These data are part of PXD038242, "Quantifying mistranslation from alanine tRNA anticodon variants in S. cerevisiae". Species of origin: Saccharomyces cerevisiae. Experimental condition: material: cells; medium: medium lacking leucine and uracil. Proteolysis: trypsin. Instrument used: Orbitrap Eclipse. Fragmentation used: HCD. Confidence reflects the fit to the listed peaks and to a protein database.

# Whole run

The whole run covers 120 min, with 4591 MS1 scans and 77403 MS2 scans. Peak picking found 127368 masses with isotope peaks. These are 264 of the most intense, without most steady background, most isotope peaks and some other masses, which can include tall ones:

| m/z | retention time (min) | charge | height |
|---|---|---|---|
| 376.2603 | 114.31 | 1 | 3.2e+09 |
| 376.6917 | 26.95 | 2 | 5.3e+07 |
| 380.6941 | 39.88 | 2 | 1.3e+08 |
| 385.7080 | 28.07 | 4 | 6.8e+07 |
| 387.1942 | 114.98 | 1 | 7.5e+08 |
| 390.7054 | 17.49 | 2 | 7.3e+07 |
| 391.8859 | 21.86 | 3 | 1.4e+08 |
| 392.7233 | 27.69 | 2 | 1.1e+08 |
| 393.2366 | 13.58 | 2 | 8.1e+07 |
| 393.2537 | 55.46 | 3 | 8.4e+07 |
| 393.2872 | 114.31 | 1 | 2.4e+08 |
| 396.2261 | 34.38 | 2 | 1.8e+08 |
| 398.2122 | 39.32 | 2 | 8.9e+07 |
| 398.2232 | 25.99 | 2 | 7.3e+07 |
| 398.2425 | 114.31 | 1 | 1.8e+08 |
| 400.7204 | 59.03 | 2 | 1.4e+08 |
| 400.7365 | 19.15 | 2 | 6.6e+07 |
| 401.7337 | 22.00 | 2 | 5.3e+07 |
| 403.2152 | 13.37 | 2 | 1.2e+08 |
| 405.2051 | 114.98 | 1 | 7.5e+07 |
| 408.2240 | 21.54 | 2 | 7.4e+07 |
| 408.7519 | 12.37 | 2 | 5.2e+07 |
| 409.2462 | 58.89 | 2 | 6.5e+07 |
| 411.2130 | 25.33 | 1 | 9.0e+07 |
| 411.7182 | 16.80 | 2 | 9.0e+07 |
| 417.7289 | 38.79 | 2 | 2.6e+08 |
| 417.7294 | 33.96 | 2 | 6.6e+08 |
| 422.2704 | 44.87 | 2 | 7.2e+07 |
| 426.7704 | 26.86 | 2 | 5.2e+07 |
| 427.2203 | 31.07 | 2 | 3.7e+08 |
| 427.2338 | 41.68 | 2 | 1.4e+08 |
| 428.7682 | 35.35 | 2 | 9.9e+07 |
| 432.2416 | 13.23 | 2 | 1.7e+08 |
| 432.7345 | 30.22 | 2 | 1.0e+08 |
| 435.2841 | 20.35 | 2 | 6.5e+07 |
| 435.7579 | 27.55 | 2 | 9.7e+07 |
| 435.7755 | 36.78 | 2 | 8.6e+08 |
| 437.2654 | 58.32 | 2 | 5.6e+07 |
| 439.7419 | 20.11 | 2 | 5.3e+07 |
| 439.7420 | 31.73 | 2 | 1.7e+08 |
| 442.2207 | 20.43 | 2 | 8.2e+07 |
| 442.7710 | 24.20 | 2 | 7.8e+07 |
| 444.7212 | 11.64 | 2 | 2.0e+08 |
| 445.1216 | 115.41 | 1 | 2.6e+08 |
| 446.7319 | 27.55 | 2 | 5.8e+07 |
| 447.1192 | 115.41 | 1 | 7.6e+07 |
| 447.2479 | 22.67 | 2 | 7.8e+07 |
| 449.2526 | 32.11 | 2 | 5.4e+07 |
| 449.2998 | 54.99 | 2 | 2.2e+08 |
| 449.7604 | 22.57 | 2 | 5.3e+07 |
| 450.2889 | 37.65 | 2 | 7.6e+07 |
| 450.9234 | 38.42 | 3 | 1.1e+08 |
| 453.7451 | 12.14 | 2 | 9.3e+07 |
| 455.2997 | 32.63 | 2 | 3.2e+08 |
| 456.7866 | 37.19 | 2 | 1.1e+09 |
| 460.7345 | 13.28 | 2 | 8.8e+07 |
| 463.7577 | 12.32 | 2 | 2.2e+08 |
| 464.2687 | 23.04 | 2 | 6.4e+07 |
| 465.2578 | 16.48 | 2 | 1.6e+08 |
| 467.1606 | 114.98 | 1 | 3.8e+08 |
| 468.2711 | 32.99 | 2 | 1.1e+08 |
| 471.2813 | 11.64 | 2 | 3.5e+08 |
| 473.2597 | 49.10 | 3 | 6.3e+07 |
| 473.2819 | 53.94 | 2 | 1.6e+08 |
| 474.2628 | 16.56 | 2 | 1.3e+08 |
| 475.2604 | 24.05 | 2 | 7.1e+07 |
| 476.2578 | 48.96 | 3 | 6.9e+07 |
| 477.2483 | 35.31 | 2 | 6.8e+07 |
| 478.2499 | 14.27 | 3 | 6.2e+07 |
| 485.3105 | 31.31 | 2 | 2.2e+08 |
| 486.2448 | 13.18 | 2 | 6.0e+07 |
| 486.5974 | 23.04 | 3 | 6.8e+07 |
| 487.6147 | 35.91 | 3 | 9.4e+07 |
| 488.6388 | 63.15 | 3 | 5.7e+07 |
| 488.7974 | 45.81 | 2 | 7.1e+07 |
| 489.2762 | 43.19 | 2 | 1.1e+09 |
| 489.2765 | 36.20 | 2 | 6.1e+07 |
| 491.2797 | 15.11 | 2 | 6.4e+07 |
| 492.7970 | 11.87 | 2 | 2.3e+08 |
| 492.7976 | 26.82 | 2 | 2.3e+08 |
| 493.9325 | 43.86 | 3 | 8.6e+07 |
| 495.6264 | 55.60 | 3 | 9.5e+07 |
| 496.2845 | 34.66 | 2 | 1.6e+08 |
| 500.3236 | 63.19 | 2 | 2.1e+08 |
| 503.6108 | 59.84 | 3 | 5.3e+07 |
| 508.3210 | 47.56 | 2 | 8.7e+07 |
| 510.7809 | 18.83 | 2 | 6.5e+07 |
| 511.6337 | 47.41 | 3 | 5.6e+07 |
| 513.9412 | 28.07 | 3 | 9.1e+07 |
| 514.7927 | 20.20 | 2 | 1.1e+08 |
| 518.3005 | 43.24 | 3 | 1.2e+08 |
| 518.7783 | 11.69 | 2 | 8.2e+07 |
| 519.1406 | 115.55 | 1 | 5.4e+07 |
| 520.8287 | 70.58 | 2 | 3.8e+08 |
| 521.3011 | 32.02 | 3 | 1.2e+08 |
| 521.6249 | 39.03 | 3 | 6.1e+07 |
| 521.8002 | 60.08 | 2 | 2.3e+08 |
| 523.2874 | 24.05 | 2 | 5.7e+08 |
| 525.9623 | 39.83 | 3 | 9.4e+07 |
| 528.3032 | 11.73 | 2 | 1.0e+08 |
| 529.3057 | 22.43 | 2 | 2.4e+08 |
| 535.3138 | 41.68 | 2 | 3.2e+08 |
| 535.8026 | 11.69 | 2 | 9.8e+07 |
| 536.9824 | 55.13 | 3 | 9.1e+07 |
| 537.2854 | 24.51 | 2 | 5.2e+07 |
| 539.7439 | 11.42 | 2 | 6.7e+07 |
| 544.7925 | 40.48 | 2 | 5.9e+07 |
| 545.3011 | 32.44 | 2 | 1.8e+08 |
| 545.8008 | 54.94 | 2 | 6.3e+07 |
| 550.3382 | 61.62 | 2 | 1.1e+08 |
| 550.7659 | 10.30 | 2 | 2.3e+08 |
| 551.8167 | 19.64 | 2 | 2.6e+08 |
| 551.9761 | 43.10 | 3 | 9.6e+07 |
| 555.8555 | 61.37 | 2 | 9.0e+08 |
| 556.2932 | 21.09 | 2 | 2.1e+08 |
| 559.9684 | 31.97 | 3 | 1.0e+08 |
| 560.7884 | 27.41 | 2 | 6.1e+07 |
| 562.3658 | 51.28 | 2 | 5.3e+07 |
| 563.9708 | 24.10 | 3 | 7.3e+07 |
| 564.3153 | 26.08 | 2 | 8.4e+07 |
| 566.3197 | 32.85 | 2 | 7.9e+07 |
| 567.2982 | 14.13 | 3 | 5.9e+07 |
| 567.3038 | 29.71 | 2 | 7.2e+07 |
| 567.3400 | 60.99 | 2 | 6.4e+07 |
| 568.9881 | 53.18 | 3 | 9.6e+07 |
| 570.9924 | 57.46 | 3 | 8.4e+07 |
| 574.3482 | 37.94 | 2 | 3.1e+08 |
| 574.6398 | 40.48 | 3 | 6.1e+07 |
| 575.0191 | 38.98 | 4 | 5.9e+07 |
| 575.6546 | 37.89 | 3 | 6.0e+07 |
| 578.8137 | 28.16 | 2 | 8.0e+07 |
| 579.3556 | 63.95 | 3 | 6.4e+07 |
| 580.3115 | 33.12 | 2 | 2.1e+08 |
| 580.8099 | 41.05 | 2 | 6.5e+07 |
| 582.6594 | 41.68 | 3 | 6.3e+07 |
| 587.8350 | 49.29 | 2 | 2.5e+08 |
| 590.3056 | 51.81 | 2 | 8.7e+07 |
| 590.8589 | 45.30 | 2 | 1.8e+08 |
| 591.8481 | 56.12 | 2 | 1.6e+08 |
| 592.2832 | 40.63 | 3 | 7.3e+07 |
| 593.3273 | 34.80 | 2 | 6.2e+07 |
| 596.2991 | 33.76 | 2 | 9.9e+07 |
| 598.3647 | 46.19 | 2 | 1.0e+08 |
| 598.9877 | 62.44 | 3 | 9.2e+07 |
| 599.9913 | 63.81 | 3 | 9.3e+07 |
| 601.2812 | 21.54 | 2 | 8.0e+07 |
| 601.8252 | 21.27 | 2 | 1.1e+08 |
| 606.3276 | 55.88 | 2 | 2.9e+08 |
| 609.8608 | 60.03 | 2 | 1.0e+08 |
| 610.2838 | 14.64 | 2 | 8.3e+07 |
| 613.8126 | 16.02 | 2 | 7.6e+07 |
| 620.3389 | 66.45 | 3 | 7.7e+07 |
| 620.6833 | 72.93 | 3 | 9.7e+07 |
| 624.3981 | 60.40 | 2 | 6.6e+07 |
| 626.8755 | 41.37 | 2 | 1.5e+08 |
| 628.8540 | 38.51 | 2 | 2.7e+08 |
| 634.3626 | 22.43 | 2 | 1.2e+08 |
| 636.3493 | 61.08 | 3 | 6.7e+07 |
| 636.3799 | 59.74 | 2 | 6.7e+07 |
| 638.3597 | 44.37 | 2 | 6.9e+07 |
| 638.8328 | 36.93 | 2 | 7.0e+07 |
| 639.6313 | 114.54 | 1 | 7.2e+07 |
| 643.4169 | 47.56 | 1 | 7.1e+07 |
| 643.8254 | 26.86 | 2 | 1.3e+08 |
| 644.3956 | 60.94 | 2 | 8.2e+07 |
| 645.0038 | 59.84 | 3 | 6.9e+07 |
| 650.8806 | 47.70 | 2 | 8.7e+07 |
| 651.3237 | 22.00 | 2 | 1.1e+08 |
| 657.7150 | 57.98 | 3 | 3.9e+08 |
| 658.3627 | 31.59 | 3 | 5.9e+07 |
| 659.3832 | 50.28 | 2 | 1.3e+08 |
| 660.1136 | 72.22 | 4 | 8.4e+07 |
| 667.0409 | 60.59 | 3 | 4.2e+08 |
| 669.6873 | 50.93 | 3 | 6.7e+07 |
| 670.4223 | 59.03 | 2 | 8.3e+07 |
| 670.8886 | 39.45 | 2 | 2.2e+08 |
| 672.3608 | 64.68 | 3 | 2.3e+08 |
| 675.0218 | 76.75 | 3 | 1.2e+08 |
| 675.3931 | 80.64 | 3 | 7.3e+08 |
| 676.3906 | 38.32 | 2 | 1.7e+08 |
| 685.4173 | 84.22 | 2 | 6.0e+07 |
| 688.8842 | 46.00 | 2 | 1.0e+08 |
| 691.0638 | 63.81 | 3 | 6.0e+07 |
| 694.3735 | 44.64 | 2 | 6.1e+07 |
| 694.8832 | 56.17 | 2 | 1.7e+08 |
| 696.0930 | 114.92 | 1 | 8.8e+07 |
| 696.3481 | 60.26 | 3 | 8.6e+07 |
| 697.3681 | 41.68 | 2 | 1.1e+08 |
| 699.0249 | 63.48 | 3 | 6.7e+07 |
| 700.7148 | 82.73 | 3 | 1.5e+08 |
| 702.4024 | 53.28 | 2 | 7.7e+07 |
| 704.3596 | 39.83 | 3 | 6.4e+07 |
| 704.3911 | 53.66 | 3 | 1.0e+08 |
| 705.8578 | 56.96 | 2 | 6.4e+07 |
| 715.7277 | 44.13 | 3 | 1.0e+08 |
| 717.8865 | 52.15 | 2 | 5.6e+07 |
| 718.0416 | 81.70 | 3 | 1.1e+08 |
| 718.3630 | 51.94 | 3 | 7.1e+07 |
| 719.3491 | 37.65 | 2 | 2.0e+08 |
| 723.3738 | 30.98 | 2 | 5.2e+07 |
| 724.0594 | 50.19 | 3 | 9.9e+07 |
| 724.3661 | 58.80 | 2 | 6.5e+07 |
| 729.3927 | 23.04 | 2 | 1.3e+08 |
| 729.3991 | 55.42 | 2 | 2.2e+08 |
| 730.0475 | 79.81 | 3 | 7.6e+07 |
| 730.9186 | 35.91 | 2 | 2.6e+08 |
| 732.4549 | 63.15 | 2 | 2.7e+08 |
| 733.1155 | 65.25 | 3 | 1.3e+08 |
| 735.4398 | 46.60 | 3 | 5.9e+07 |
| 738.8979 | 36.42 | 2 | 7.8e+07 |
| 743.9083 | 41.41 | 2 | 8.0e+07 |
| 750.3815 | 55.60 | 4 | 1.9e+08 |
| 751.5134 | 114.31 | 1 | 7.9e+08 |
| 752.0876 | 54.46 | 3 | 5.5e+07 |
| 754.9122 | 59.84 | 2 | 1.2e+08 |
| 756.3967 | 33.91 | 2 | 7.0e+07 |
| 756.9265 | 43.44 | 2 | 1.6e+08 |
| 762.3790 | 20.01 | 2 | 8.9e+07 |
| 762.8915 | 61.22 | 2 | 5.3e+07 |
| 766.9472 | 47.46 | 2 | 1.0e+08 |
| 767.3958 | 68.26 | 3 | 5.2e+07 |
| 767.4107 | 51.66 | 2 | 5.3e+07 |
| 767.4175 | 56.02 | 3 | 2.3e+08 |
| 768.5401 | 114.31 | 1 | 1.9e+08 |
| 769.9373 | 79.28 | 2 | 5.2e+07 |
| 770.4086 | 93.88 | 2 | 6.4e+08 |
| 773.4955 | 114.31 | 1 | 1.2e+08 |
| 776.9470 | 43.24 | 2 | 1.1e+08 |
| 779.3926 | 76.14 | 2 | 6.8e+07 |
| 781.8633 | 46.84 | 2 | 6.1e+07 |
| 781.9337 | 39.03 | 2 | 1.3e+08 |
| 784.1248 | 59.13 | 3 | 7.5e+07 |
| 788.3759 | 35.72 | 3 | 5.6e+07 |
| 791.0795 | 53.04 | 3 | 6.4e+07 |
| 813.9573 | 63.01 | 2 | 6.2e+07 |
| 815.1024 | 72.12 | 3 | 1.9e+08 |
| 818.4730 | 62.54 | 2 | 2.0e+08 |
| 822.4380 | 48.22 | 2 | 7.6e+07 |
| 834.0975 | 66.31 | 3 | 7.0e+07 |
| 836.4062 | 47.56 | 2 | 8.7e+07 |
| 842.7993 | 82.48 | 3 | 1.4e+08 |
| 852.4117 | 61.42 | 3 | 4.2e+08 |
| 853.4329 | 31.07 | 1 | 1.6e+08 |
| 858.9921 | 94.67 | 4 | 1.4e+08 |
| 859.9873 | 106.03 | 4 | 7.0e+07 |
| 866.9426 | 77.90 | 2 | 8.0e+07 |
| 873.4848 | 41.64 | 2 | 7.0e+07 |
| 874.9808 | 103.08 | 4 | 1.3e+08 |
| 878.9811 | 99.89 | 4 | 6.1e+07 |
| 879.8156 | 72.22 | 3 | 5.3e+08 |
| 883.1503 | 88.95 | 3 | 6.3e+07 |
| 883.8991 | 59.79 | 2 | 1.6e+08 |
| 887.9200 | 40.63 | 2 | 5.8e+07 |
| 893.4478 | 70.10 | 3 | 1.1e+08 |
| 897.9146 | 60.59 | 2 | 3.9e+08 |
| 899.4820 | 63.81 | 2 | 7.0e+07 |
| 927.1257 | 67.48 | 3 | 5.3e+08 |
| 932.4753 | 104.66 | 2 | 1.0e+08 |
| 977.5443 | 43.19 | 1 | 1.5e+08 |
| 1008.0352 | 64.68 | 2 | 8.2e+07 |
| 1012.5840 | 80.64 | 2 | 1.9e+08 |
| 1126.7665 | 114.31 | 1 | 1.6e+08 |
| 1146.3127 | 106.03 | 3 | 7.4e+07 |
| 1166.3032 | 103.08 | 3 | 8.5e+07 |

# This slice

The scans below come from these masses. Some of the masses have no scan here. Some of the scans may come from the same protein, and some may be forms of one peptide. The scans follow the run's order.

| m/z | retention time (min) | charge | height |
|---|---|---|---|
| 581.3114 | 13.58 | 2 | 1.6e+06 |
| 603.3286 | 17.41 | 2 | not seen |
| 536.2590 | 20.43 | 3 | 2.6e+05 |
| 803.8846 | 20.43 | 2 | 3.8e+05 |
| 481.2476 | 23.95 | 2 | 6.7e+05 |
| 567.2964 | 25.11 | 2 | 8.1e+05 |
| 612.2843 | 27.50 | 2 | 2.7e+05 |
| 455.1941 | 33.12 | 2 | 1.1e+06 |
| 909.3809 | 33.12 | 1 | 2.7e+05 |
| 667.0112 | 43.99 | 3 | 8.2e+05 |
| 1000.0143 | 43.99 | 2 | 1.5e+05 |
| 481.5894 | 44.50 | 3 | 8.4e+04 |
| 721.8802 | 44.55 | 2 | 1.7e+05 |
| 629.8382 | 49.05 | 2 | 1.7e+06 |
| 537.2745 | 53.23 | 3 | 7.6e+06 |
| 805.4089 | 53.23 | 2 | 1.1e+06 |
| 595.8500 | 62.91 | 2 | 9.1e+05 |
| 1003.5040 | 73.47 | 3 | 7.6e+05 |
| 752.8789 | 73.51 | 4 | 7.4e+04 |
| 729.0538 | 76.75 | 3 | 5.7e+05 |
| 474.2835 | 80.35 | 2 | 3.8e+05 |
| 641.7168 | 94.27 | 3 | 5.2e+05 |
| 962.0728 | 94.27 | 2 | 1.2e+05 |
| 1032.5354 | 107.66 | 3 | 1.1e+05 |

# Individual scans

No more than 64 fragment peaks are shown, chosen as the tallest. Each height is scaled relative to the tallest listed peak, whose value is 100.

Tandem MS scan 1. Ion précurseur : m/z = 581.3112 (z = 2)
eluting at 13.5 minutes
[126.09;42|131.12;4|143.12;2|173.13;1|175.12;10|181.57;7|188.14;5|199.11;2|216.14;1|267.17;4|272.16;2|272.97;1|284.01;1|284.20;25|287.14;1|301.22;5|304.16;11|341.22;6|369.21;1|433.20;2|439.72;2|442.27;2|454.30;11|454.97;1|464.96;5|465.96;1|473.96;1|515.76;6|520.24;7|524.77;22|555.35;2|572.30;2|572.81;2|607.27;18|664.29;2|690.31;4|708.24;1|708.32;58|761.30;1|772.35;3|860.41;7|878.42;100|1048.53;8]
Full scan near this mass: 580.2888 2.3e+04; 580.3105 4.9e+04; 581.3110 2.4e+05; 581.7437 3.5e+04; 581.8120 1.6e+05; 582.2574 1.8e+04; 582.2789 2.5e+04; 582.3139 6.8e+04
Top candidate: LK(ac)K(ac)TSSEER
Match confidence: 0.90
Other possibilities: nothing close
Source protein: Intracellular protein transport protein USO1 (USO1, P25386)
What each peak is: 878.42 y7 | 708.32 y6 | 126.09 imm(K(ac)-NH3) | 284.20 b2 | 524.77 y8²⁺ | 607.27 y5 | 454.30 b3 | 304.16 y2 | 175.12 y1 | 1048.53 y8 | 520.24 y4 | 860.41 y7-H2O | 341.22 int. K(ac)K(ac) | 515.76 y8-H2O²⁺ | 267.17 b2-NH3 | 690.31 y6-H2O | 272.16 int. K(ac)T | 442.27 int. K(ac)K(ac)T | 439.72 y7²⁺ | 433.20 y3 | 143.12 imm(K(ac)) | 572.81 prec-H2O²⁺ isotope | 555.35 b4 | 572.30 prec-H2O²⁺ | 287.14 y2-NH3

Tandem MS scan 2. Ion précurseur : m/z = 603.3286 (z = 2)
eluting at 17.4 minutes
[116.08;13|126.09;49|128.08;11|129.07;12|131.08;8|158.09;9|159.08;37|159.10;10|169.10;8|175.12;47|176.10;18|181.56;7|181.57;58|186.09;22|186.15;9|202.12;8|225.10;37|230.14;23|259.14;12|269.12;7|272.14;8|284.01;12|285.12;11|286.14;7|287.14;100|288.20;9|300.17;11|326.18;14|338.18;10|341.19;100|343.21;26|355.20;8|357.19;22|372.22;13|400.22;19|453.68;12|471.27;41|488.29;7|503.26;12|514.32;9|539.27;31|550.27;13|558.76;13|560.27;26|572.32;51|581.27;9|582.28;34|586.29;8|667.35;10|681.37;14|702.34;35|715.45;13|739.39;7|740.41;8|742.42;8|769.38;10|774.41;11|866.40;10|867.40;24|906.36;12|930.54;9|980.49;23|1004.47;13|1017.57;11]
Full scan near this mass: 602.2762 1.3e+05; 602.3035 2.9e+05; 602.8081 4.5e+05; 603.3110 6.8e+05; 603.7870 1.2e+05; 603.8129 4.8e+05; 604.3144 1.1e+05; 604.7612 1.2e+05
Top candidate: STSSQSK(ac)LK(ac)R
Match confidence: 0.40
Other possibilities: nothing close
Source protein: Uncharacterized protein YBR071W (YBR071W, P38243), if the peptide is right
What each peak is: 126.09 imm(K(ac)-NH3) | 175.12 y1 | 715.45 y5 | 1017.57 y8 | 158.09 y1-NH3 | 930.54 y7

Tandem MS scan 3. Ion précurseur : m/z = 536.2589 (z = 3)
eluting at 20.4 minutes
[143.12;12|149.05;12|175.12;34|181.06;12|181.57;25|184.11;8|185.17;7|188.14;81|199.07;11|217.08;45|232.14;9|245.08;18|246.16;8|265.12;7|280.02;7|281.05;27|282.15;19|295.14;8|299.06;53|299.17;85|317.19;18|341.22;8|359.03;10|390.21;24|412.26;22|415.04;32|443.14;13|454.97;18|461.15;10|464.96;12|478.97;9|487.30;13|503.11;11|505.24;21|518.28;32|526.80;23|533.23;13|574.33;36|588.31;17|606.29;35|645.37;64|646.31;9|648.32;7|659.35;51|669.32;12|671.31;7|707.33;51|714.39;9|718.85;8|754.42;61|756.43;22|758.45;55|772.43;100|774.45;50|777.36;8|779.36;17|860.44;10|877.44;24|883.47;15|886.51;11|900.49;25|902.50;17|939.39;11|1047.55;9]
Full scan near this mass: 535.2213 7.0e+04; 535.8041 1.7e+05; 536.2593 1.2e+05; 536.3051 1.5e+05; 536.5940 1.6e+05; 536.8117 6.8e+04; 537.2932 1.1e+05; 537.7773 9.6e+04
Top candidate: DEDTVK(ac)K(ac)TTDSQR
Match confidence: 0.90
Other possibilities: nothing close
Source protein: Intracellular protein transport protein USO1 (USO1, P25386)
What each peak is: 707.33 y6 | 217.08 a2 | 606.29 y5 | 175.12 y1 | 877.44 y7 | 390.21 y3 | 505.24 y4 | 245.08 b2 | 443.14 b4-H2O | 143.12 imm(K(ac)) | 461.15 b4 | 1047.55 y8

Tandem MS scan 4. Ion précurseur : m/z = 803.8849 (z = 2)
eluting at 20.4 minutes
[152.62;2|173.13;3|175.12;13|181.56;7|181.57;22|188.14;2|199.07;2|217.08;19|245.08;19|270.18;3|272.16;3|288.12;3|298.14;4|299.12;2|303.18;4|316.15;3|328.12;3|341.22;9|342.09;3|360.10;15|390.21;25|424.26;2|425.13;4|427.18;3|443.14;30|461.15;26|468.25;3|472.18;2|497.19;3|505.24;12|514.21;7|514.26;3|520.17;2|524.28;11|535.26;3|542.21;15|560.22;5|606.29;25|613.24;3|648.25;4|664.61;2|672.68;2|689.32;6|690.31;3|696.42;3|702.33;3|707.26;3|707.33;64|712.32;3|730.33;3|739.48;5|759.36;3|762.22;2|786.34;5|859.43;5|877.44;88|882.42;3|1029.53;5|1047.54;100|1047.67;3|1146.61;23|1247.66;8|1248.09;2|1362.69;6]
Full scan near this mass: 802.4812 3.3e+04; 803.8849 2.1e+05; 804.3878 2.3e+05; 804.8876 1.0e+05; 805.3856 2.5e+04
Same neutral mass as scan 3, in a different charge state and at about the same time. Recurring here: scan 3's b4, y1, y3, y4, y5, y6, y7 and y8.
Top candidate: DEDTVK(ac)K(ac)TTDSQR
Match confidence: 0.90
Other possibilities: nothing close
Source protein: Intracellular protein transport protein USO1 (USO1, P25386)
What each peak is: 1047.54 y8 | 877.44 y7 | 707.33 y6 | 443.14 b4-H2O | 461.15 b4 | 390.21 y3 | 606.29 y5 | 1146.61 y9 | 217.08 a2 | 245.08 b2 | 360.10 b3 | 542.21 b5-H2O | 175.12 y1 | 505.24 y4 | 524.28 y8²⁺ | 341.22 int. K(ac)K(ac) | 1247.66 y10 | 1362.69 y11 | 689.32 y6-H2O | 1029.53 y8-H2O | 859.43 y7-H2O | 560.22 b5 | 303.18 y2 | 298.14 int. DTV-H2O | 316.15 int. DTV | 342.09 b3-H2O | 730.33 b6 | 690.31 y6-NH3 | 702.33 a6 | 270.18 int. VK(ac) | 712.32 b6-H2O | 882.42 b7-H2O | 272.16 int. K(ac)T

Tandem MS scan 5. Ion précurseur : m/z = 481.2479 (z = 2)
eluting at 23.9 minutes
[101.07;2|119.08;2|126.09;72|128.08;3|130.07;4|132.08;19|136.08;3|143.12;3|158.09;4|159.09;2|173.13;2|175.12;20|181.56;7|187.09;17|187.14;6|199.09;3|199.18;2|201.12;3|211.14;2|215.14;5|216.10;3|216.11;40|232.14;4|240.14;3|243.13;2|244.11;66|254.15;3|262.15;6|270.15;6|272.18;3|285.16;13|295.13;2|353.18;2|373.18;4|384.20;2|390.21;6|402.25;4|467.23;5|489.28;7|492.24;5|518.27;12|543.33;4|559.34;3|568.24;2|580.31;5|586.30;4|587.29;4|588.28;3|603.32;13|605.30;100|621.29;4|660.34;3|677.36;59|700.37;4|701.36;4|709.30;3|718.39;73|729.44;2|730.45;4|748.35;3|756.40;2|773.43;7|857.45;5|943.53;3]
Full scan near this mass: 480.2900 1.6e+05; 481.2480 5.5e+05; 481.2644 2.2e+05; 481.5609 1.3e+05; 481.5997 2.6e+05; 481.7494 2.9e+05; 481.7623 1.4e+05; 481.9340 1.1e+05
Top candidate: GWISQQSR
Match confidence: 0.99
Other possibilities: nothing close
Source protein: Intracellular protein transport protein USO1 (USO1, P25386)
What each peak is: 605.30 y5 | 718.39 y6 | 244.11 b2 | 216.11 a2 | 175.12 y1 | 518.27 y4 | 390.21 y3 | 262.15 y2 | 158.09 y1-NH3 | 587.29 y5-H2O | 373.18 y3-NH3 | 701.36 y6-NH3 | 700.37 y6-H2O | 201.12 int. IS | 588.28 y5-NH3 | 216.10 int. SQ | 159.09 imm(W) | 173.13 int. IS-CO | 101.07 imm(Q)

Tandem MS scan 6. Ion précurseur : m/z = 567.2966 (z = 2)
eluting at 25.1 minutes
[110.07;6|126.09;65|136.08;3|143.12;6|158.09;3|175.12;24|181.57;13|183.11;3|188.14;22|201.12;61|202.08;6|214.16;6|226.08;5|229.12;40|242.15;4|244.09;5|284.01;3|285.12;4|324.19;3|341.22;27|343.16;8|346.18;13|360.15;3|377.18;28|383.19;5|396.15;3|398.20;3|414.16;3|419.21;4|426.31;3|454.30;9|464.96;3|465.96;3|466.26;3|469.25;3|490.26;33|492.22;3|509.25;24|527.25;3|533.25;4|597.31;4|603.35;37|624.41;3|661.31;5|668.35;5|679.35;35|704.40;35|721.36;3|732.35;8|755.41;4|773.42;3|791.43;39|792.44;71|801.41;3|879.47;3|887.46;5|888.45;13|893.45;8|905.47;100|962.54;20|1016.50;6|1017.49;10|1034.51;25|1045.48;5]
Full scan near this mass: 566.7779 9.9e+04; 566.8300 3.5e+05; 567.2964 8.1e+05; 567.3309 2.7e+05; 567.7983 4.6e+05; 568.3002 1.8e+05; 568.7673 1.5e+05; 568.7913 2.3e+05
Top candidate: VENSTLISDR
Match confidence: 0.99
Other possibilities: nothing close
Source protein: Intracellular protein transport protein USO1 (USO1, P25386)
What each peak is: 905.47 y8 | 201.12 a2 | 229.12 b2 | 791.43 y7 | 603.35 y5 | 704.40 y6 | 490.26 y4 | 377.18 y3 | 1034.51 y9 | 175.12 y1 | 509.25 y9-NH3²⁺ | 888.45 y8-NH3 | 1017.49 y9-NH3 | 343.16 b3 | 1016.50 y9-H2O | 202.08 int. NS | 887.46 y8-H2O | 244.09 int. EN | 226.08 int. EN-H2O | 360.15 y3-NH3 | 773.42 y7-H2O | 158.09 y1-NH3

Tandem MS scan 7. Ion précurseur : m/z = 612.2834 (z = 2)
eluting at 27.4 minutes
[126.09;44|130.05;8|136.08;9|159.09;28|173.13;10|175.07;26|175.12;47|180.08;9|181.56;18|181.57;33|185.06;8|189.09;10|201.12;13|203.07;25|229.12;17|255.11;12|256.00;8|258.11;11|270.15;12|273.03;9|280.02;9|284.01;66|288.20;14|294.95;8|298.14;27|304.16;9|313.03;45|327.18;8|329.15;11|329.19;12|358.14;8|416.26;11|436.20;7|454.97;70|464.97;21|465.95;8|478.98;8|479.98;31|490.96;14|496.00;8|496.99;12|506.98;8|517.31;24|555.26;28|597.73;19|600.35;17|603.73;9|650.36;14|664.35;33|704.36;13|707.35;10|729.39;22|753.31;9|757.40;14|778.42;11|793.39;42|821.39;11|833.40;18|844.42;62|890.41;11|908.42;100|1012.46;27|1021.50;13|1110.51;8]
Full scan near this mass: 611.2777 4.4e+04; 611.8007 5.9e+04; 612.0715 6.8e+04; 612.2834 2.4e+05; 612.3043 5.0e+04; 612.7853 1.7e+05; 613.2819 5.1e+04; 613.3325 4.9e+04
Top candidate: DSLDEM(ox)TQLR
Match confidence: 0.99
Other possibilities: nothing close
Source protein: Intracellular protein transport protein USO1 (USO1, P25386)
What each peak is: 908.42 y7 | 844.42 y7-CH4SO | 175.12 y1 | 793.39 y6 | 664.35 y5 | 298.14 b3-H2O | 175.07 a2 | 203.07 b2 | 517.31 y4 | 729.39 y6-CH4SO | 600.35 y5-CH4SO | 288.20 y2 | 1021.50 y8 | 416.26 y3 | 890.41 y7-H2O | 185.06 b2-H2O

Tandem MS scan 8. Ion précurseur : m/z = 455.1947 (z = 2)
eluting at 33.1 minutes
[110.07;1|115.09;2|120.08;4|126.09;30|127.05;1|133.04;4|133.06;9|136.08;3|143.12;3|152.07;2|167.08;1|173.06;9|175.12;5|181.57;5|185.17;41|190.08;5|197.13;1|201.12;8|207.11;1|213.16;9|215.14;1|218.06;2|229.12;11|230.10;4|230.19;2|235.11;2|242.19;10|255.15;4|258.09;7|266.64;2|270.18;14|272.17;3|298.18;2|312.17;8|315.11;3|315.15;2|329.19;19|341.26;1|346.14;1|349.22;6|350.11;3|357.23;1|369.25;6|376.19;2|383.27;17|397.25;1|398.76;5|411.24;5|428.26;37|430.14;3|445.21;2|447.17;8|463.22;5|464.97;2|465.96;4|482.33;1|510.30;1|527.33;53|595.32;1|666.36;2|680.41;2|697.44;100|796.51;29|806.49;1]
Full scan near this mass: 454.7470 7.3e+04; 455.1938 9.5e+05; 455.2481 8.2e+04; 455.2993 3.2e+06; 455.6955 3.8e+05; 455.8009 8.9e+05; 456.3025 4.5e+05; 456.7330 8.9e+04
Top candidate: VEFSPC(cam)GN
Match confidence: 0.90
Other possibilities: nothing close
Source protein: Eukaryotic translation initiation factor 3 subunit I (TIF34, P40217)
What each peak is: 229.12 b2 | 173.06 y2-NH3 | 133.06 y1 | 201.12 a2 | 447.17 y4 | 190.08 y2 | 463.22 b4 | 120.08 imm(F) | 133.04 imm(C(cam)) | 350.11 y3 | 430.14 y4-NH3 | 376.19 b3 | 445.21 b4-H2O

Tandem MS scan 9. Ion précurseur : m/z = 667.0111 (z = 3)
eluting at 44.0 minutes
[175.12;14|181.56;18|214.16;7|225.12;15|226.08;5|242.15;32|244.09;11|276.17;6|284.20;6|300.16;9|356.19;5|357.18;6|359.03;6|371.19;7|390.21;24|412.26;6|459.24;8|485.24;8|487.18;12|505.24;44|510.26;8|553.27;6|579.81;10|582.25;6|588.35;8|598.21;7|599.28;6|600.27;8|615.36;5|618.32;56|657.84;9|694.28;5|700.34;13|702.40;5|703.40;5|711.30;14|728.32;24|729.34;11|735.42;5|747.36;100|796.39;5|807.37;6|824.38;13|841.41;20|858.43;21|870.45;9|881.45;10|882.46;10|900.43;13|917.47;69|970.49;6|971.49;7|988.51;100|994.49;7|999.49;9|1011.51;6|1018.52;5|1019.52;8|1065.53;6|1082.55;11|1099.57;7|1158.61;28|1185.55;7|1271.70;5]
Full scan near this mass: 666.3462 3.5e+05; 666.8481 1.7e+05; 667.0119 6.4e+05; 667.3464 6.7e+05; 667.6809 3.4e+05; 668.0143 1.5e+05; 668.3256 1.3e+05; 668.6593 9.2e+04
Top candidate: LQNENELK(ac)AK(ac)EIDNTR
Match confidence: 0.90
Other possibilities: nothing close
Source protein: Intracellular protein transport protein USO1 (USO1, P25386)
What each peak is: 747.36 y6 | 988.51 y8 | 917.47 y7 | 618.32 y5 | 505.24 y4 | 242.15 b2 | 1158.61 y9 | 390.21 y3 | 728.32 b6 | 841.41 b7 | 225.12 b2-NH3 | 175.12 y1 | 711.30 b6-NH3 | 824.38 b7-NH3 | 487.18 int. NENE | 1082.55 b9 | 244.09 int. NE | 579.81 y9²⁺ | 300.16 int. K(ac)E | 459.24 y7²⁺ | 485.24 b4 | 994.49 b8-NH3 | 371.19 int. AK(ac)E | 971.49 y8-NH3 | 214.16 a2 | 970.49 y8-H2O | 357.18 int. NEL | 1065.53 b9-NH3 | 276.17 y2 | 582.25 b5-NH3 | 284.20 int. LK(ac) | 599.28 b5 | 1011.51 b8 | 412.26 int. K(ac)AK(ac) | 226.08 int. NE-H2O | 1271.70 y10 | 356.19 b3

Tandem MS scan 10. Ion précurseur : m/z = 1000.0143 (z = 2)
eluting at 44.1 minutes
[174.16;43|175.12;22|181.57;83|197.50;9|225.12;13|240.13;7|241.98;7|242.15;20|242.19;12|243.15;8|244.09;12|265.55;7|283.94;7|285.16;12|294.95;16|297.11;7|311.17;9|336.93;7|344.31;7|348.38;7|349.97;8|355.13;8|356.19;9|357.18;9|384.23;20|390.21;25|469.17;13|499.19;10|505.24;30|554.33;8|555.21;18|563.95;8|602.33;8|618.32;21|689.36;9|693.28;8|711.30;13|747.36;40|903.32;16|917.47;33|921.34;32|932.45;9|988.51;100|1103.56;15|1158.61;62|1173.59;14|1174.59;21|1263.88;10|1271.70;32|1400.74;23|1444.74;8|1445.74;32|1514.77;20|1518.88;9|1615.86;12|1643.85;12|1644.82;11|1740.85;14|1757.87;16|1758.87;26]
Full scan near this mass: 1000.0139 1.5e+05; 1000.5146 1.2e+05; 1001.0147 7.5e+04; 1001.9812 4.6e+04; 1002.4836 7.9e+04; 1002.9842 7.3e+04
Same neutral mass as scan 9, in a different charge state and at about the same time. Recurring here: that scan's y3, y4, y5, y6, y7, y8, y9 and y10.
Top candidate: LQNENELK(ac)AK(ac)EIDNTR
Match confidence: 0.90
Other possibilities: nothing close
Source protein: Intracellular protein transport protein USO1 (USO1, P25386)
What each peak is: 988.51 y8 | 1158.61 y9 | 747.36 y6 | 917.47 y7 | 1271.70 y10 | 505.24 y4 | 1758.87 y14 isotope | 390.21 y3 | 1400.74 y11 | 175.12 y1 | 618.32 y5 | 1514.77 y12 | 242.15 b2 | 1757.87 y14 | 1740.85 y14-NH3 | 225.12 b2-NH3 | 711.30 b6-NH3 | 244.09 int. NE | 357.18 int. NEL | 356.19 b3

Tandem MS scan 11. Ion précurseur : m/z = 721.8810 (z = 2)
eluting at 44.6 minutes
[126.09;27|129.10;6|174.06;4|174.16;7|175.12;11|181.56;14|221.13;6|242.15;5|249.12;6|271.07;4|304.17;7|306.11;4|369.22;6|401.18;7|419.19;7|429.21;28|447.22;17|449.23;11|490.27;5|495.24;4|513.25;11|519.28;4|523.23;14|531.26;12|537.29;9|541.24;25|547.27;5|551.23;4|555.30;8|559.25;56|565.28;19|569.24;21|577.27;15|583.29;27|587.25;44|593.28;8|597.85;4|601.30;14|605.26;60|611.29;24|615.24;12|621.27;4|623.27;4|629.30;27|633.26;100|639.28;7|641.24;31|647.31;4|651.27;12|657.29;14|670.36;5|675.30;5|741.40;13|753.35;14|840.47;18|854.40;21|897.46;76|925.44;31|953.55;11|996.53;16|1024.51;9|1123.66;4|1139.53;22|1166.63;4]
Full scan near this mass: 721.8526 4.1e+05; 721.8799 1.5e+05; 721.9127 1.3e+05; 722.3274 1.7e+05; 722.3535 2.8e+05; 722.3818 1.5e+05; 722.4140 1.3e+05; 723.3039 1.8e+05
Top candidate: EFK(ac)VPK(ac)C(cam)TPPR
Match confidence: 0.90
Other possibilities: nothing close
Source protein: Protein AFG1 (AFG1, P32317)
What each peak is: 897.46 y7 | 429.21 b3-H2O | 126.09 imm(K(ac)-NH3) | 447.22 b3 | 996.53 y8 | 449.23 y7²⁺ | 175.12 y1 | 249.12 a2 | 369.22 y3 | 1166.63 y9

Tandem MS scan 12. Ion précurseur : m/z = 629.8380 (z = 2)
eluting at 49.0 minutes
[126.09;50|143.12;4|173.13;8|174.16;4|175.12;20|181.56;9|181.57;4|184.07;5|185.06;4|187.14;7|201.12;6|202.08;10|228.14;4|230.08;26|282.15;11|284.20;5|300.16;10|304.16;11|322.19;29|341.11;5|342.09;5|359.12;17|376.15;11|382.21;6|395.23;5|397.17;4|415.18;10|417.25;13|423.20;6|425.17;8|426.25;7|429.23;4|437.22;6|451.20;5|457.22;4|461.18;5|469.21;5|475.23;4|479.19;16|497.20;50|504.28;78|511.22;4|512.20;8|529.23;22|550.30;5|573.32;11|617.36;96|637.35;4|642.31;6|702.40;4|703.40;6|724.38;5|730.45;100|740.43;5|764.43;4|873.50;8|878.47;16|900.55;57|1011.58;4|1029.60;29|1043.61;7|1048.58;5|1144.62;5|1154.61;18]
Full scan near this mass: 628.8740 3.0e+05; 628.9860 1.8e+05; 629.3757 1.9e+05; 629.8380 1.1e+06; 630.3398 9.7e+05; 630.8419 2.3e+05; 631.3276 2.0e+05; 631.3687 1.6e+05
Top candidate: NDEK(ac)LLSIER
Match confidence: 0.99
Other possibilities: nothing close
Source protein: Intracellular protein transport protein USO1 (USO1, P25386)
What each peak is: 730.45 y6 | 617.36 y5 | 504.28 y4 | 900.55 y7 | 126.09 imm(K(ac)-NH3) | 1029.60 y8 | 230.08 b2 | 529.23 b4 | 175.12 y1 | 359.12 b3 | 417.25 y3 | 282.15 int. EK(ac)-H2O | 304.16 y2 | 415.18 int. DEK(ac) | 300.16 int. EK(ac) | 202.08 a2 | 512.20 b4-NH3 | 173.13 int. LS-CO | 642.31 b5 | 201.12 int. LS | 341.11 b3-H2O | 342.09 b3-NH3 | 284.20 int. K(ac)L | 1144.62 y9 | 1011.58 y8-H2O | 143.12 imm(K(ac)) | 397.17 int. DEK(ac)-H2O | 511.22 b4-H2O

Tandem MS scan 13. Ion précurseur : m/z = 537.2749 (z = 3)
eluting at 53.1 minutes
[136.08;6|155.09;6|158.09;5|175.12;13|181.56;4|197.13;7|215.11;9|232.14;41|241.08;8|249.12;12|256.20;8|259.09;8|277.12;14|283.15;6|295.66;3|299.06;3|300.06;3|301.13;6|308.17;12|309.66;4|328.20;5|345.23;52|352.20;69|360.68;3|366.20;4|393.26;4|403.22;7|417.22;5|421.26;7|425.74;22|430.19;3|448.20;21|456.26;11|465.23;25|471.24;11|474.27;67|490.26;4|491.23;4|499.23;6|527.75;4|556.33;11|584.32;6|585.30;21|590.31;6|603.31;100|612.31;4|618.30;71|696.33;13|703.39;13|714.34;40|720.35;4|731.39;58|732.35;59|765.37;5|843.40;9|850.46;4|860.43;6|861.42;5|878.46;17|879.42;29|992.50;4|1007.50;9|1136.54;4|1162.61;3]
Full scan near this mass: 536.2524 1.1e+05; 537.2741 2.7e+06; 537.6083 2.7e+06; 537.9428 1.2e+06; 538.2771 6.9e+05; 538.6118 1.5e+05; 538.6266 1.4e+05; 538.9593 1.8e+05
Top candidate: FYHK(ac)IFEEEIGR
Match confidence: 0.99
Other possibilities: nothing close
Source protein: Eukaryotic translation initiation factor 3 subunit I (TIF34, P40217)
What each peak is: 603.31 y5 | 618.30 b4 | 474.27 y4 | 732.35 y6 | 731.39 b5 | 345.23 y3 | 232.14 y2 | 714.34 y6-H2O | 879.42 y7 | 585.30 y5-H2O | 448.20 b3 | 878.46 b6 | 277.12 int. FE | 175.12 y1 | 703.39 a5 | 308.17 int. HK(ac) | 249.12 int. FE-CO | 456.26 y4-H2O | 471.24 int. YHK(ac) | 1007.50 b7 | 215.11 y2-NH3 | 241.08 int. EE-H2O | 259.09 int. EE | 421.26 int. HK(ac)I | 283.15 a2 | 136.08 imm(Y) | 301.13 int. YH | 584.32 int. YHK(ac)I | 590.31 a4 | 328.20 y3-NH3 | 158.09 y1-NH3 | 366.20 b5²⁺ | 850.46 a6 | 1136.54 b8 | 309.66 b4²⁺ | 992.50 y8 | 430.19 b3-H2O | 1162.61 y9

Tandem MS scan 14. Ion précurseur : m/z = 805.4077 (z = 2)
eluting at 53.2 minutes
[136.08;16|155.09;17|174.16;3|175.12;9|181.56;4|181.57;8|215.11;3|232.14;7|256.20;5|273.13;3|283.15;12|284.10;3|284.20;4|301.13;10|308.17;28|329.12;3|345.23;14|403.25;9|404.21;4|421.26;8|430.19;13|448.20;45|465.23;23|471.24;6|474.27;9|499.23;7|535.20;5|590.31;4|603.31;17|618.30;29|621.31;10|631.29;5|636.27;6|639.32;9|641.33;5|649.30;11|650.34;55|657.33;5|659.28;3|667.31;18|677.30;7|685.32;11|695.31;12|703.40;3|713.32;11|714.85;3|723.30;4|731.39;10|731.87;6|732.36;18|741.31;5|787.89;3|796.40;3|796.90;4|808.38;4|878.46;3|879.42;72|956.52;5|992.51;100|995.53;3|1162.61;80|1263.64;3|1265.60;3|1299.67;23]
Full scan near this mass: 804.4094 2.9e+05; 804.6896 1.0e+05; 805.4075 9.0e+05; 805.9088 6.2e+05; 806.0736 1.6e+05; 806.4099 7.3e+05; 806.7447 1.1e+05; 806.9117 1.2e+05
The same neutral mass as scan 13, in a different charge state and at about the same time. The peaks in common include that scan's y2, y3, y4, y5, y6, y7, y8 and y9.
Top candidate: FYHK(ac)IFEEEIGR
Match confidence: 0.99
Other possibilities: nothing close
Source protein: Eukaryotic translation initiation factor 3 subunit I (TIF34, P40217)
What each peak is: 992.51 y8 | 1162.61 y9 | 879.42 y7 | 650.34 y10²⁺ | 448.20 b3 | 618.30 b4 | 308.17 int. HK(ac) | 1299.67 y10 | 732.36 y6 | 603.31 y5 | 136.08 imm(Y) | 345.23 y3 | 430.19 b3-H2O | 283.15 a2 | 731.39 b5 | 301.13 int. YH | 474.27 y4 | 175.12 y1 | 421.26 int. HK(ac)I | 232.14 y2 | 731.87 y11²⁺ | 471.24 int. YHK(ac) | 256.20 int. K(ac)I-CO | 535.20 int. FEEE | 641.33 y10-H2O²⁺ | 590.31 a4 | 284.20 int. K(ac)I | 796.90 prec-H2O²⁺ isotope | 878.46 b6 | 796.40 prec-H2O²⁺ | 703.40 a5 | 215.11 y2-NH3 | 273.13 int. YH-CO | 1265.60 b9

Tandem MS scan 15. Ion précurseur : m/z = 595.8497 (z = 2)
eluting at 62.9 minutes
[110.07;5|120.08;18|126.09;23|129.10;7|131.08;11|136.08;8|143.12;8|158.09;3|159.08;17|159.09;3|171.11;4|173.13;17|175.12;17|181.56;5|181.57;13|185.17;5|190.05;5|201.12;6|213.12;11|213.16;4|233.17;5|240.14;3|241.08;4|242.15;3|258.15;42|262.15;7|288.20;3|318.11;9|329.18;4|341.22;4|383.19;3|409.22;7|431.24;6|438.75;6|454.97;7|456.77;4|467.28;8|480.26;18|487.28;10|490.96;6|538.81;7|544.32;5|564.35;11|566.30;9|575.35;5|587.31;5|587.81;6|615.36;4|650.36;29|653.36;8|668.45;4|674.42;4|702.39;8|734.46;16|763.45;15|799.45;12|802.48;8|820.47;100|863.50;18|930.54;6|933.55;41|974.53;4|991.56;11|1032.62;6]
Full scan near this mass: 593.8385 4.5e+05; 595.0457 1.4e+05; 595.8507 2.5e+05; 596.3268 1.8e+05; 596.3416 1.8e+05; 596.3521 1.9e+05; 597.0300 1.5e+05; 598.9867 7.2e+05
Top candidate: SAVLGLK(ac)AFSR
Match confidence: 0.99
Other possibilities: nothing close
Source protein: Intracellular protein transport protein USO1 (USO1, P25386)
What each peak is: 820.47 y7 | 258.15 b3 | 933.55 y8 | 650.36 y5 | 126.09 imm(K(ac)-NH3) | 480.26 y4 | 120.08 imm(F) | 159.08 b2 | 175.12 y1 | 763.45 y6 | 131.08 a2 | 143.12 imm(K(ac)) | 467.28 y8²⁺ | 409.22 y3 | 262.15 y2 | 1032.62 y9 | 185.17 int. VL-CO | 171.11 int. AV | 213.16 int. VL | 341.22 int. GLK(ac) | 456.77 b9-NH3²⁺ | 242.15 int. K(ac)A | 158.09 y1-NH3 | 240.14 b3-H2O
Likely also present: SLQEGIYLLR, charge 2, m/z 596.34; its peaks: 201.12 b2 | 288.20 y2 | 329.18 b3 | 564.35 y4 | 734.46 y6 | 863.50 y7 | 991.56 y8

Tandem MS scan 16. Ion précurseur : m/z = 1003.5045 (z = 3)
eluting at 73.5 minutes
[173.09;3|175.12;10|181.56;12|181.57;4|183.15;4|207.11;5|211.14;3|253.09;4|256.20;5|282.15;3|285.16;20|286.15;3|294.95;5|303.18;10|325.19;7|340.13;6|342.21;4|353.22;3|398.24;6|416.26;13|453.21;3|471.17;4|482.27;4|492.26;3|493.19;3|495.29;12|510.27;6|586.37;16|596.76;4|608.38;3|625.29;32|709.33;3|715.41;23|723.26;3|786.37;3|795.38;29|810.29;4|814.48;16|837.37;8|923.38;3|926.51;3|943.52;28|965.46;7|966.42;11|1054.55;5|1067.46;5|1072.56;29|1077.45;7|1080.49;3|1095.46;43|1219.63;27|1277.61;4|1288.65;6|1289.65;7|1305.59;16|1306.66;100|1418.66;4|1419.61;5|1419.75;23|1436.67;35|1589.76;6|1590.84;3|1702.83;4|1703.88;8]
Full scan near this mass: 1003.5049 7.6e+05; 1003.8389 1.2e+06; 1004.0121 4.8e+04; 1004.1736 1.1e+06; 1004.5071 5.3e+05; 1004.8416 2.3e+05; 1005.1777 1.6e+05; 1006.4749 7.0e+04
Top candidate: TALSHDPDEEPINK(ac)ISFEEVEK(ac)LQR
Match confidence: 0.90
Other possibilities: nothing close
Source protein: Intracellular protein transport protein USO1 (USO1, P25386)
What each peak is: 1306.66 y10 | 1095.46 b10 | 625.29 b6 | 1072.56 y8 | 795.38 b14²⁺ | 943.52 y7 | 1219.63 y9 | 1419.75 y11 | 715.41 y5 | 285.16 int. NK(ac) | 1305.59 b12 | 814.48 y6 | 586.37 y4 | 416.26 y3 | 495.29 int. PINK(ac) | 966.42 b9 | 303.18 y2 | 175.12 y1 | 1703.88 y13 | 837.37 b8 | 325.19 int. PIN | 1077.45 b10-H2O | 1289.65 y10-H2O isotope | 398.24 int. INK(ac) | 340.13 int. SHD | 1288.65 y10-H2O | 510.27 b5 | 1067.46 a10 | 1054.55 y8-H2O | 183.15 int. PI-CO | 471.17 int. PDEE | 482.27 a5 | 253.09 int. HD | 1702.83 b15 | 596.76 b11²⁺ | 453.21 int. LSHD | 786.37 b14-H2O²⁺ | 608.38 int. PINK(ac)I | 286.15 y2-NH3 | 492.26 b5-H2O | 211.14 int. PI | 493.19 int. SFEE | 173.09 b2

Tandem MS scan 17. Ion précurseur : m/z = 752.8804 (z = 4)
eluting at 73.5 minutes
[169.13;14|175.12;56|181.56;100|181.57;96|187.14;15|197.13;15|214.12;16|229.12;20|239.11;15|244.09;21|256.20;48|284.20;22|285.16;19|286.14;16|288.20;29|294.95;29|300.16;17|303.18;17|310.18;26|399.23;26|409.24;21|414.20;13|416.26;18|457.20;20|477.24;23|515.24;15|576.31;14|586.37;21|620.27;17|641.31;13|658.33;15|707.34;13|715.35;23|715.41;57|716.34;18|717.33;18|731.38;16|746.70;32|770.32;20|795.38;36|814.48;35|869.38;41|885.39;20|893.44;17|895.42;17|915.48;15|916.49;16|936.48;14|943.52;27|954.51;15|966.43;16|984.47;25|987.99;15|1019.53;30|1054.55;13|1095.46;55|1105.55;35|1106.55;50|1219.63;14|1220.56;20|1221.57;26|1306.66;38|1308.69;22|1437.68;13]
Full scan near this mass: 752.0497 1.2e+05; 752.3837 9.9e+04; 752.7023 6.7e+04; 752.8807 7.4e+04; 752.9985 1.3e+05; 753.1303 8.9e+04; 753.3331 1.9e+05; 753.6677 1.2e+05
Same neutral mass as scan 16, in a different charge state and at about the same time. Shared peaks include scan 16's y2, y3, y4, y5, y6, y7, y9 and y10.
Top candidate: TALSHDPDEEPINK(ac)ISFEEVEK(ac)LQR
Match confidence: 0.90
Other possibilities: nothing close
Source protein: Intracellular protein transport protein USO1 (USO1, P25386)
What each peak is: 715.41 y5 | 175.12 y1 | 1095.46 b10 | 1306.66 y10 | 795.38 b14²⁺ | 814.48 y6 | 943.52 y7 | 399.23 y6-NH3²⁺ | 586.37 y4 | 416.26 y3 | 303.18 y2 | 966.43 b9 | 1219.63 y9 | 1054.55 y8-H2O

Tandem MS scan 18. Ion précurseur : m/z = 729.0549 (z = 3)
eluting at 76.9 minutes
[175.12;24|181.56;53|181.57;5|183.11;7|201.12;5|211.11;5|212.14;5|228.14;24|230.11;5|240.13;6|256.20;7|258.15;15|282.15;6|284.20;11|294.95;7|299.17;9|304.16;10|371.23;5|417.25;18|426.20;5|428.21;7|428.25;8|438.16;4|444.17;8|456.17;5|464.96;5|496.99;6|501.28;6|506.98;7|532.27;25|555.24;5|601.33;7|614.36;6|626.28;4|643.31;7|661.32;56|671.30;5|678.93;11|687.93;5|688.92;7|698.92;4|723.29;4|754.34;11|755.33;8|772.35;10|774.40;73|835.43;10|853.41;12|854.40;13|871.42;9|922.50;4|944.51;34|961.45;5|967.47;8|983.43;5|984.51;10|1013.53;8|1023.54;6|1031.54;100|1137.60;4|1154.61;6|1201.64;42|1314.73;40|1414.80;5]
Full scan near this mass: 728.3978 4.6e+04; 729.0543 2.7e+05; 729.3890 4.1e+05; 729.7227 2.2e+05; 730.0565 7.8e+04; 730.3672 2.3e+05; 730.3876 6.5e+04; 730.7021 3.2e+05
Top candidate: INAEENTVLK(ac)SK(ac)LEDIER
Match confidence: 0.90
Other possibilities: nothing close
Source protein: Intracellular protein transport protein USO1 (USO1, P25386)
What each peak is: 1031.54 y8 | 774.40 y6 | 661.32 y5 | 1201.64 y9 | 1314.73 y10 | 944.51 y7 | 532.27 y4 | 175.12 y1 | 228.14 b2 | 417.25 y3 | 258.15 int. K(ac)S | 854.40 b8-NH3 | 853.41 b8-H2O | 284.20 int. LK(ac) | 754.34 b7-H2O | 984.51 b9 | 772.35 b7 | 304.16 y2 | 871.42 b8 | 299.17 b3 | 755.33 b7-NH3 | 1013.53 y8-H2O | 428.25 int. K(ac)SK(ac) | 967.47 b9-NH3 | 444.17 int. NAEE | 183.11 int. TV-H2O | 601.33 y9²⁺ | 428.21 b4 | 643.31 y5-H2O | 256.20 int. LK(ac)-CO | 282.15 b3-NH3 | 240.13 int. K(ac)S-H2O | 1154.61 b10 | 211.11 b2-NH3 | 201.12 int. TV | 671.30 b6 | 371.23 int. LK(ac)S

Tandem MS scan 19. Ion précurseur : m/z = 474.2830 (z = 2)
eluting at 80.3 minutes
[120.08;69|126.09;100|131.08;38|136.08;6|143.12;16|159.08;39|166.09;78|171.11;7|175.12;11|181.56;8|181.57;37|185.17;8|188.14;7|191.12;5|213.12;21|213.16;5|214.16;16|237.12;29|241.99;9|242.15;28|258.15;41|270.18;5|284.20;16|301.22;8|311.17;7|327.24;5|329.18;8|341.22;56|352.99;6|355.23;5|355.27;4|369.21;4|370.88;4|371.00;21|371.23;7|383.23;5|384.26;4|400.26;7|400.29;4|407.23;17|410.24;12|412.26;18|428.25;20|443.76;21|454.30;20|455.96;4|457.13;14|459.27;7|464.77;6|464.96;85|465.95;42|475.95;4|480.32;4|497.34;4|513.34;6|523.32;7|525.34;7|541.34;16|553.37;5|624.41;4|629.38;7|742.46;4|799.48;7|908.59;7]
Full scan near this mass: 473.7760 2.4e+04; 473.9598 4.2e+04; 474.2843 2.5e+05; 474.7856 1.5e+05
Compared with scan 15, this peptide measures about 243.13 Da lighter. Recurring here: that scan's b2 and b3. Shifted by that mass: scan 15's y3 to 166.09 (y1 here), y4 to 237.12 (y2 here), y5 to 407.23 (y3 here).
Top candidate: SAVLGLK(ac)AF
Match confidence: 0.99
Other possibilities: nothing close
Source protein: Intracellular protein transport protein USO1 (USO1, P25386)
What each peak is: 126.09 imm(K(ac)-NH3) | 166.09 y1 | 120.08 imm(F) | 341.22 int. GLK(ac) | 258.15 b3 | 159.08 b2 | 131.08 a2 | 237.12 y2 | 454.30 int. LGLK(ac) | 428.25 b5 | 412.26 int. GLK(ac)A | 407.23 y3 | 284.20 int. AVL | 143.12 imm(K(ac)) | 541.34 b6 | 410.24 b5-H2O | 400.26 a5 | 523.32 b6-H2O | 371.23 b4 | 513.34 a6 | 383.23 b8-NH3²⁺ | 270.18 int. VLG | 355.23 int. LK(ac)A

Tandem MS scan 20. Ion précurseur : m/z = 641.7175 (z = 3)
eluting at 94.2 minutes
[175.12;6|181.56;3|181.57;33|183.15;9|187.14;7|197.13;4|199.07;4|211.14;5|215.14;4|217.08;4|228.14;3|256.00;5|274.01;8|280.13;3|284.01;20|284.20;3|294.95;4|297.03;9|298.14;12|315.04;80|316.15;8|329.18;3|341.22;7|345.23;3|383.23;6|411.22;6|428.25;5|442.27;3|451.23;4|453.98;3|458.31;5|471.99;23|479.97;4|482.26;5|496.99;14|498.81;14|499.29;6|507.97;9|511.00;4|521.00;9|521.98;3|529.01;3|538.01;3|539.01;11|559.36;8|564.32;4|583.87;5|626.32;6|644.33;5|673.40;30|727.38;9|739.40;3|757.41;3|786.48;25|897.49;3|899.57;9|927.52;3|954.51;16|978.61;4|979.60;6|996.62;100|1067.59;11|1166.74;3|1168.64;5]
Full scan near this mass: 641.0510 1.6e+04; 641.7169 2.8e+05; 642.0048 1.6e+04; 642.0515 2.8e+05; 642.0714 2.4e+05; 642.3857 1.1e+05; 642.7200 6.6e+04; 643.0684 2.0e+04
Top candidate: ESVIASGLK(ac)PLLNTLK(ac)R
Match confidence: 0.90
Other possibilities: nothing close
Source protein: Intracellular protein transport protein USO1 (USO1, P25386)
What each peak is: 996.62 y8 | 673.40 y5 | 786.48 y6 | 498.81 y8²⁺ | 298.14 b3-H2O | 183.15 int. PL-CO | 899.57 y7 | 559.36 y4 | 316.15 b3 | 187.14 int. TL-CO | 341.22 int. GLK(ac) | 979.60 y8-NH3 | 175.12 y1 | 411.22 b4-H2O | 499.29 int. NTLK(ac) | 626.32 b7-H2O | 583.87 y9²⁺ | 428.25 int. SGLK(ac) | 211.14 int. PL | 458.31 y3 | 482.26 b5-H2O | 644.33 b7 | 199.07 b2-H2O | 197.13 int. TL-H2O | 217.08 b2 | 215.14 int. TL | 978.61 y8-H2O | 927.52 b9 | 228.14 int. LN | 739.40 b8-H2O | 442.27 int. LLNT | 1166.74 y9 | 345.23 y2 | 284.20 int. LK(ac) | 329.18 int. LNT | 757.41 b8

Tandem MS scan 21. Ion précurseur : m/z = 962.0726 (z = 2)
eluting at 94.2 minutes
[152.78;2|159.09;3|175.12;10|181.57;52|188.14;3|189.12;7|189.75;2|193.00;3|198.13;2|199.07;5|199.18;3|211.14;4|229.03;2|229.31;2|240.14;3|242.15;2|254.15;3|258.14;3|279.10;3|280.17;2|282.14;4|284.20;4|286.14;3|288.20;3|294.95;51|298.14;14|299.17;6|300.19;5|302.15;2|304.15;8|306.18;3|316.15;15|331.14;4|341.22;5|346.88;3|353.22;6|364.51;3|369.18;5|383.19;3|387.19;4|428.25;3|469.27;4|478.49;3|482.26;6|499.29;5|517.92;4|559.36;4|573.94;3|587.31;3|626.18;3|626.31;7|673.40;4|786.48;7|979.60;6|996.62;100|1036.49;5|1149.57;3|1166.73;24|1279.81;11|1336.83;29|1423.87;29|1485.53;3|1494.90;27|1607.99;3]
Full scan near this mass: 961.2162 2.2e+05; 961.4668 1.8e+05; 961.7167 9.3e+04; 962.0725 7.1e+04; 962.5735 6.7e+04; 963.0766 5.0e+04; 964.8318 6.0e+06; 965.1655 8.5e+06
The same neutral mass as scan 20, at another charge and at about the same time. The peaks in common include that scan's b3, y1, y4, y5, y6, y8 and y9.
Top candidate: ESVIASGLK(ac)PLLNTLK(ac)R
Match confidence: 0.90
Other possibilities: nothing close
Source protein: Intracellular protein transport protein USO1 (USO1, P25386)
What each peak is: 996.62 y8 | 1423.87 y12 | 1336.83 y11 | 1494.90 y13 | 1166.73 y9 | 316.15 b3 | 298.14 b3-H2O | 1279.81 y10 | 175.12 y1 | 626.31 b7-H2O | 786.48 y6 | 979.60 y8-NH3 | 482.26 b5-H2O | 499.29 int. NTLK(ac) | 341.22 int. GLK(ac) | 300.19 int. SVI | 199.07 b2-H2O | 559.36 y4 | 284.20 int. LK(ac) | 673.40 y5 | 211.14 int. PL | 428.25 int. SGLK(ac) | 1607.99 y14 | 258.14 int. SGL | 240.14 int. SGL-H2O

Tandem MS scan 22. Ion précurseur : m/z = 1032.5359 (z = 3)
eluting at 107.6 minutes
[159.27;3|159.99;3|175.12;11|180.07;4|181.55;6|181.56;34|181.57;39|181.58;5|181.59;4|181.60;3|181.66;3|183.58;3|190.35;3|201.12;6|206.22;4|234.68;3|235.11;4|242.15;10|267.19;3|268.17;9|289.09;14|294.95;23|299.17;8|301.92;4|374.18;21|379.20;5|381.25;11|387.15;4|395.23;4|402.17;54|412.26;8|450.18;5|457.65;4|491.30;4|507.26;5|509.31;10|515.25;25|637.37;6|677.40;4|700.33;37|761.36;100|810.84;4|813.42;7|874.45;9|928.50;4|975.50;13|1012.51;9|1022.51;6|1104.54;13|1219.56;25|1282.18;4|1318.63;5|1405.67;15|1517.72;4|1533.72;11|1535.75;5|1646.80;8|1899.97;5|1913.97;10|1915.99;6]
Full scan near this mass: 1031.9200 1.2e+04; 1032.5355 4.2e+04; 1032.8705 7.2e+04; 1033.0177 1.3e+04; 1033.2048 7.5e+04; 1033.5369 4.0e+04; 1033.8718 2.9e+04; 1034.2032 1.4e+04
Top candidate: (ac)-MDIIQGLIQQPK(ac)IQSVDETIPTLC(cam)DR
Match confidence: 0.99
Other possibilities: nothing close
Source protein: Intracellular protein transport protein USO1 (USO1, P25386)
What each peak is: 761.36 y6 | 402.17 b3 | 700.33 b6 | 1219.56 y10 | 515.25 b4 | 374.18 a3 | 1405.67 y12 | 289.09 b2 | 1104.54 y9 | 975.50 y8 | 381.25 int. PK(ac)I | 175.12 y1 | 1533.72 y13 | 1913.97 y16 | 509.31 int. QPK(ac)I | 242.15 int. IQ | 268.17 int. PK(ac) | 1012.51 y17-H2O²⁺ | 874.45 y7 | 1646.80 y14 | 299.17 int. IQG | 412.26 int. K(ac)IQ | 813.42 b7 | 450.18 y3 | 1318.63 y11

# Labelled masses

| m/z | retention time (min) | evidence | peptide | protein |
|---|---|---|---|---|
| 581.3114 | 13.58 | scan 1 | LK(ac)K(ac)TSSEER | USO1 |
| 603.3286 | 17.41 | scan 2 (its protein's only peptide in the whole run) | STSSQSK(ac)LK(ac)R (only a guess) | YBR071W, if the peptide is right (rests on one peptide) |
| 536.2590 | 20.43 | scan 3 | DEDTVK(ac)K(ac)TTDSQR | USO1 |
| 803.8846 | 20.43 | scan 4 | DEDTVK(ac)K(ac)TTDSQR | USO1 |
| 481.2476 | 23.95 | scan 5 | GWISQQSR | USO1 |
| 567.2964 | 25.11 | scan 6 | VENSTLISDR | USO1 |
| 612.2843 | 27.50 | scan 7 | DSLDEM(ox)TQLR | USO1 |
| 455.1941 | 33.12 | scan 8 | VEFSPC(cam)GN | TIF34 |
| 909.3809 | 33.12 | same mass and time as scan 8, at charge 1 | VEFSPC(cam)GN | TIF34 |
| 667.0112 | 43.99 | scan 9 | LQNENELK(ac)AK(ac)EIDNTR | USO1 |
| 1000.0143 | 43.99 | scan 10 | LQNENELK(ac)AK(ac)EIDNTR | USO1 |
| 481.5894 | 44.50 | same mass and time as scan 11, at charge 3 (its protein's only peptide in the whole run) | EFK(ac)VPK(ac)C(cam)TPPR | AFG1 (rests on one peptide) |
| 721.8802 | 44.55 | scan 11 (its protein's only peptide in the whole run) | EFK(ac)VPK(ac)C(cam)TPPR | AFG1 (rests on one peptide) |
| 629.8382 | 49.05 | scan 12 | NDEK(ac)LLSIER | USO1 |
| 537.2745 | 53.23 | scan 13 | FYHK(ac)IFEEEIGR | TIF34 |
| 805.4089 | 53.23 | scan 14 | FYHK(ac)IFEEEIGR | TIF34 |
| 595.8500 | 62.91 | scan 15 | SAVLGLK(ac)AFSR | USO1 |
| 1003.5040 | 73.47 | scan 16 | TALSHDPDEEPINK(ac)ISFEEVEK(ac)LQR | USO1 |
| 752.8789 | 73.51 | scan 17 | TALSHDPDEEPINK(ac)ISFEEVEK(ac)LQR | USO1 |
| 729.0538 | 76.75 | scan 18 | INAEENTVLK(ac)SK(ac)LEDIER | USO1 |
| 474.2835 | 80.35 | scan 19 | SAVLGLK(ac)AF | USO1 |
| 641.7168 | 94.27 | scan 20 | ESVIASGLK(ac)PLLNTLK(ac)R | USO1 |
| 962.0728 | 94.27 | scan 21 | ESVIASGLK(ac)PLLNTLK(ac)R | USO1 |
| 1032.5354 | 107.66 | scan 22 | (ac)-MDIIQGLIQQPK(ac)IQSVDETIPTLC(cam)DR | USO1 |

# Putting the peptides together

- Scans 1, 3, 4, 5, 6, 7, 9, 10, 12, 15, 16, 17, 18, 19, 20, 21 and 22: 13 peptides of Intracellular protein transport protein USO1 (USO1, P25386). These scans cover residues 1-36, 38-48, 52-68, 99-106, 713-737, 804-813, 1336-1344, 1397-1412, 1450-1459, 1600-1617 and 1699-1711 of its 1790 residues.
- Scans 8, 13 and 14: 2 peptides of Eukaryotic translation initiation factor 3 subunit I (TIF34, P40217). These scans cover residues 99-106 and 277-288 of its 347 residues.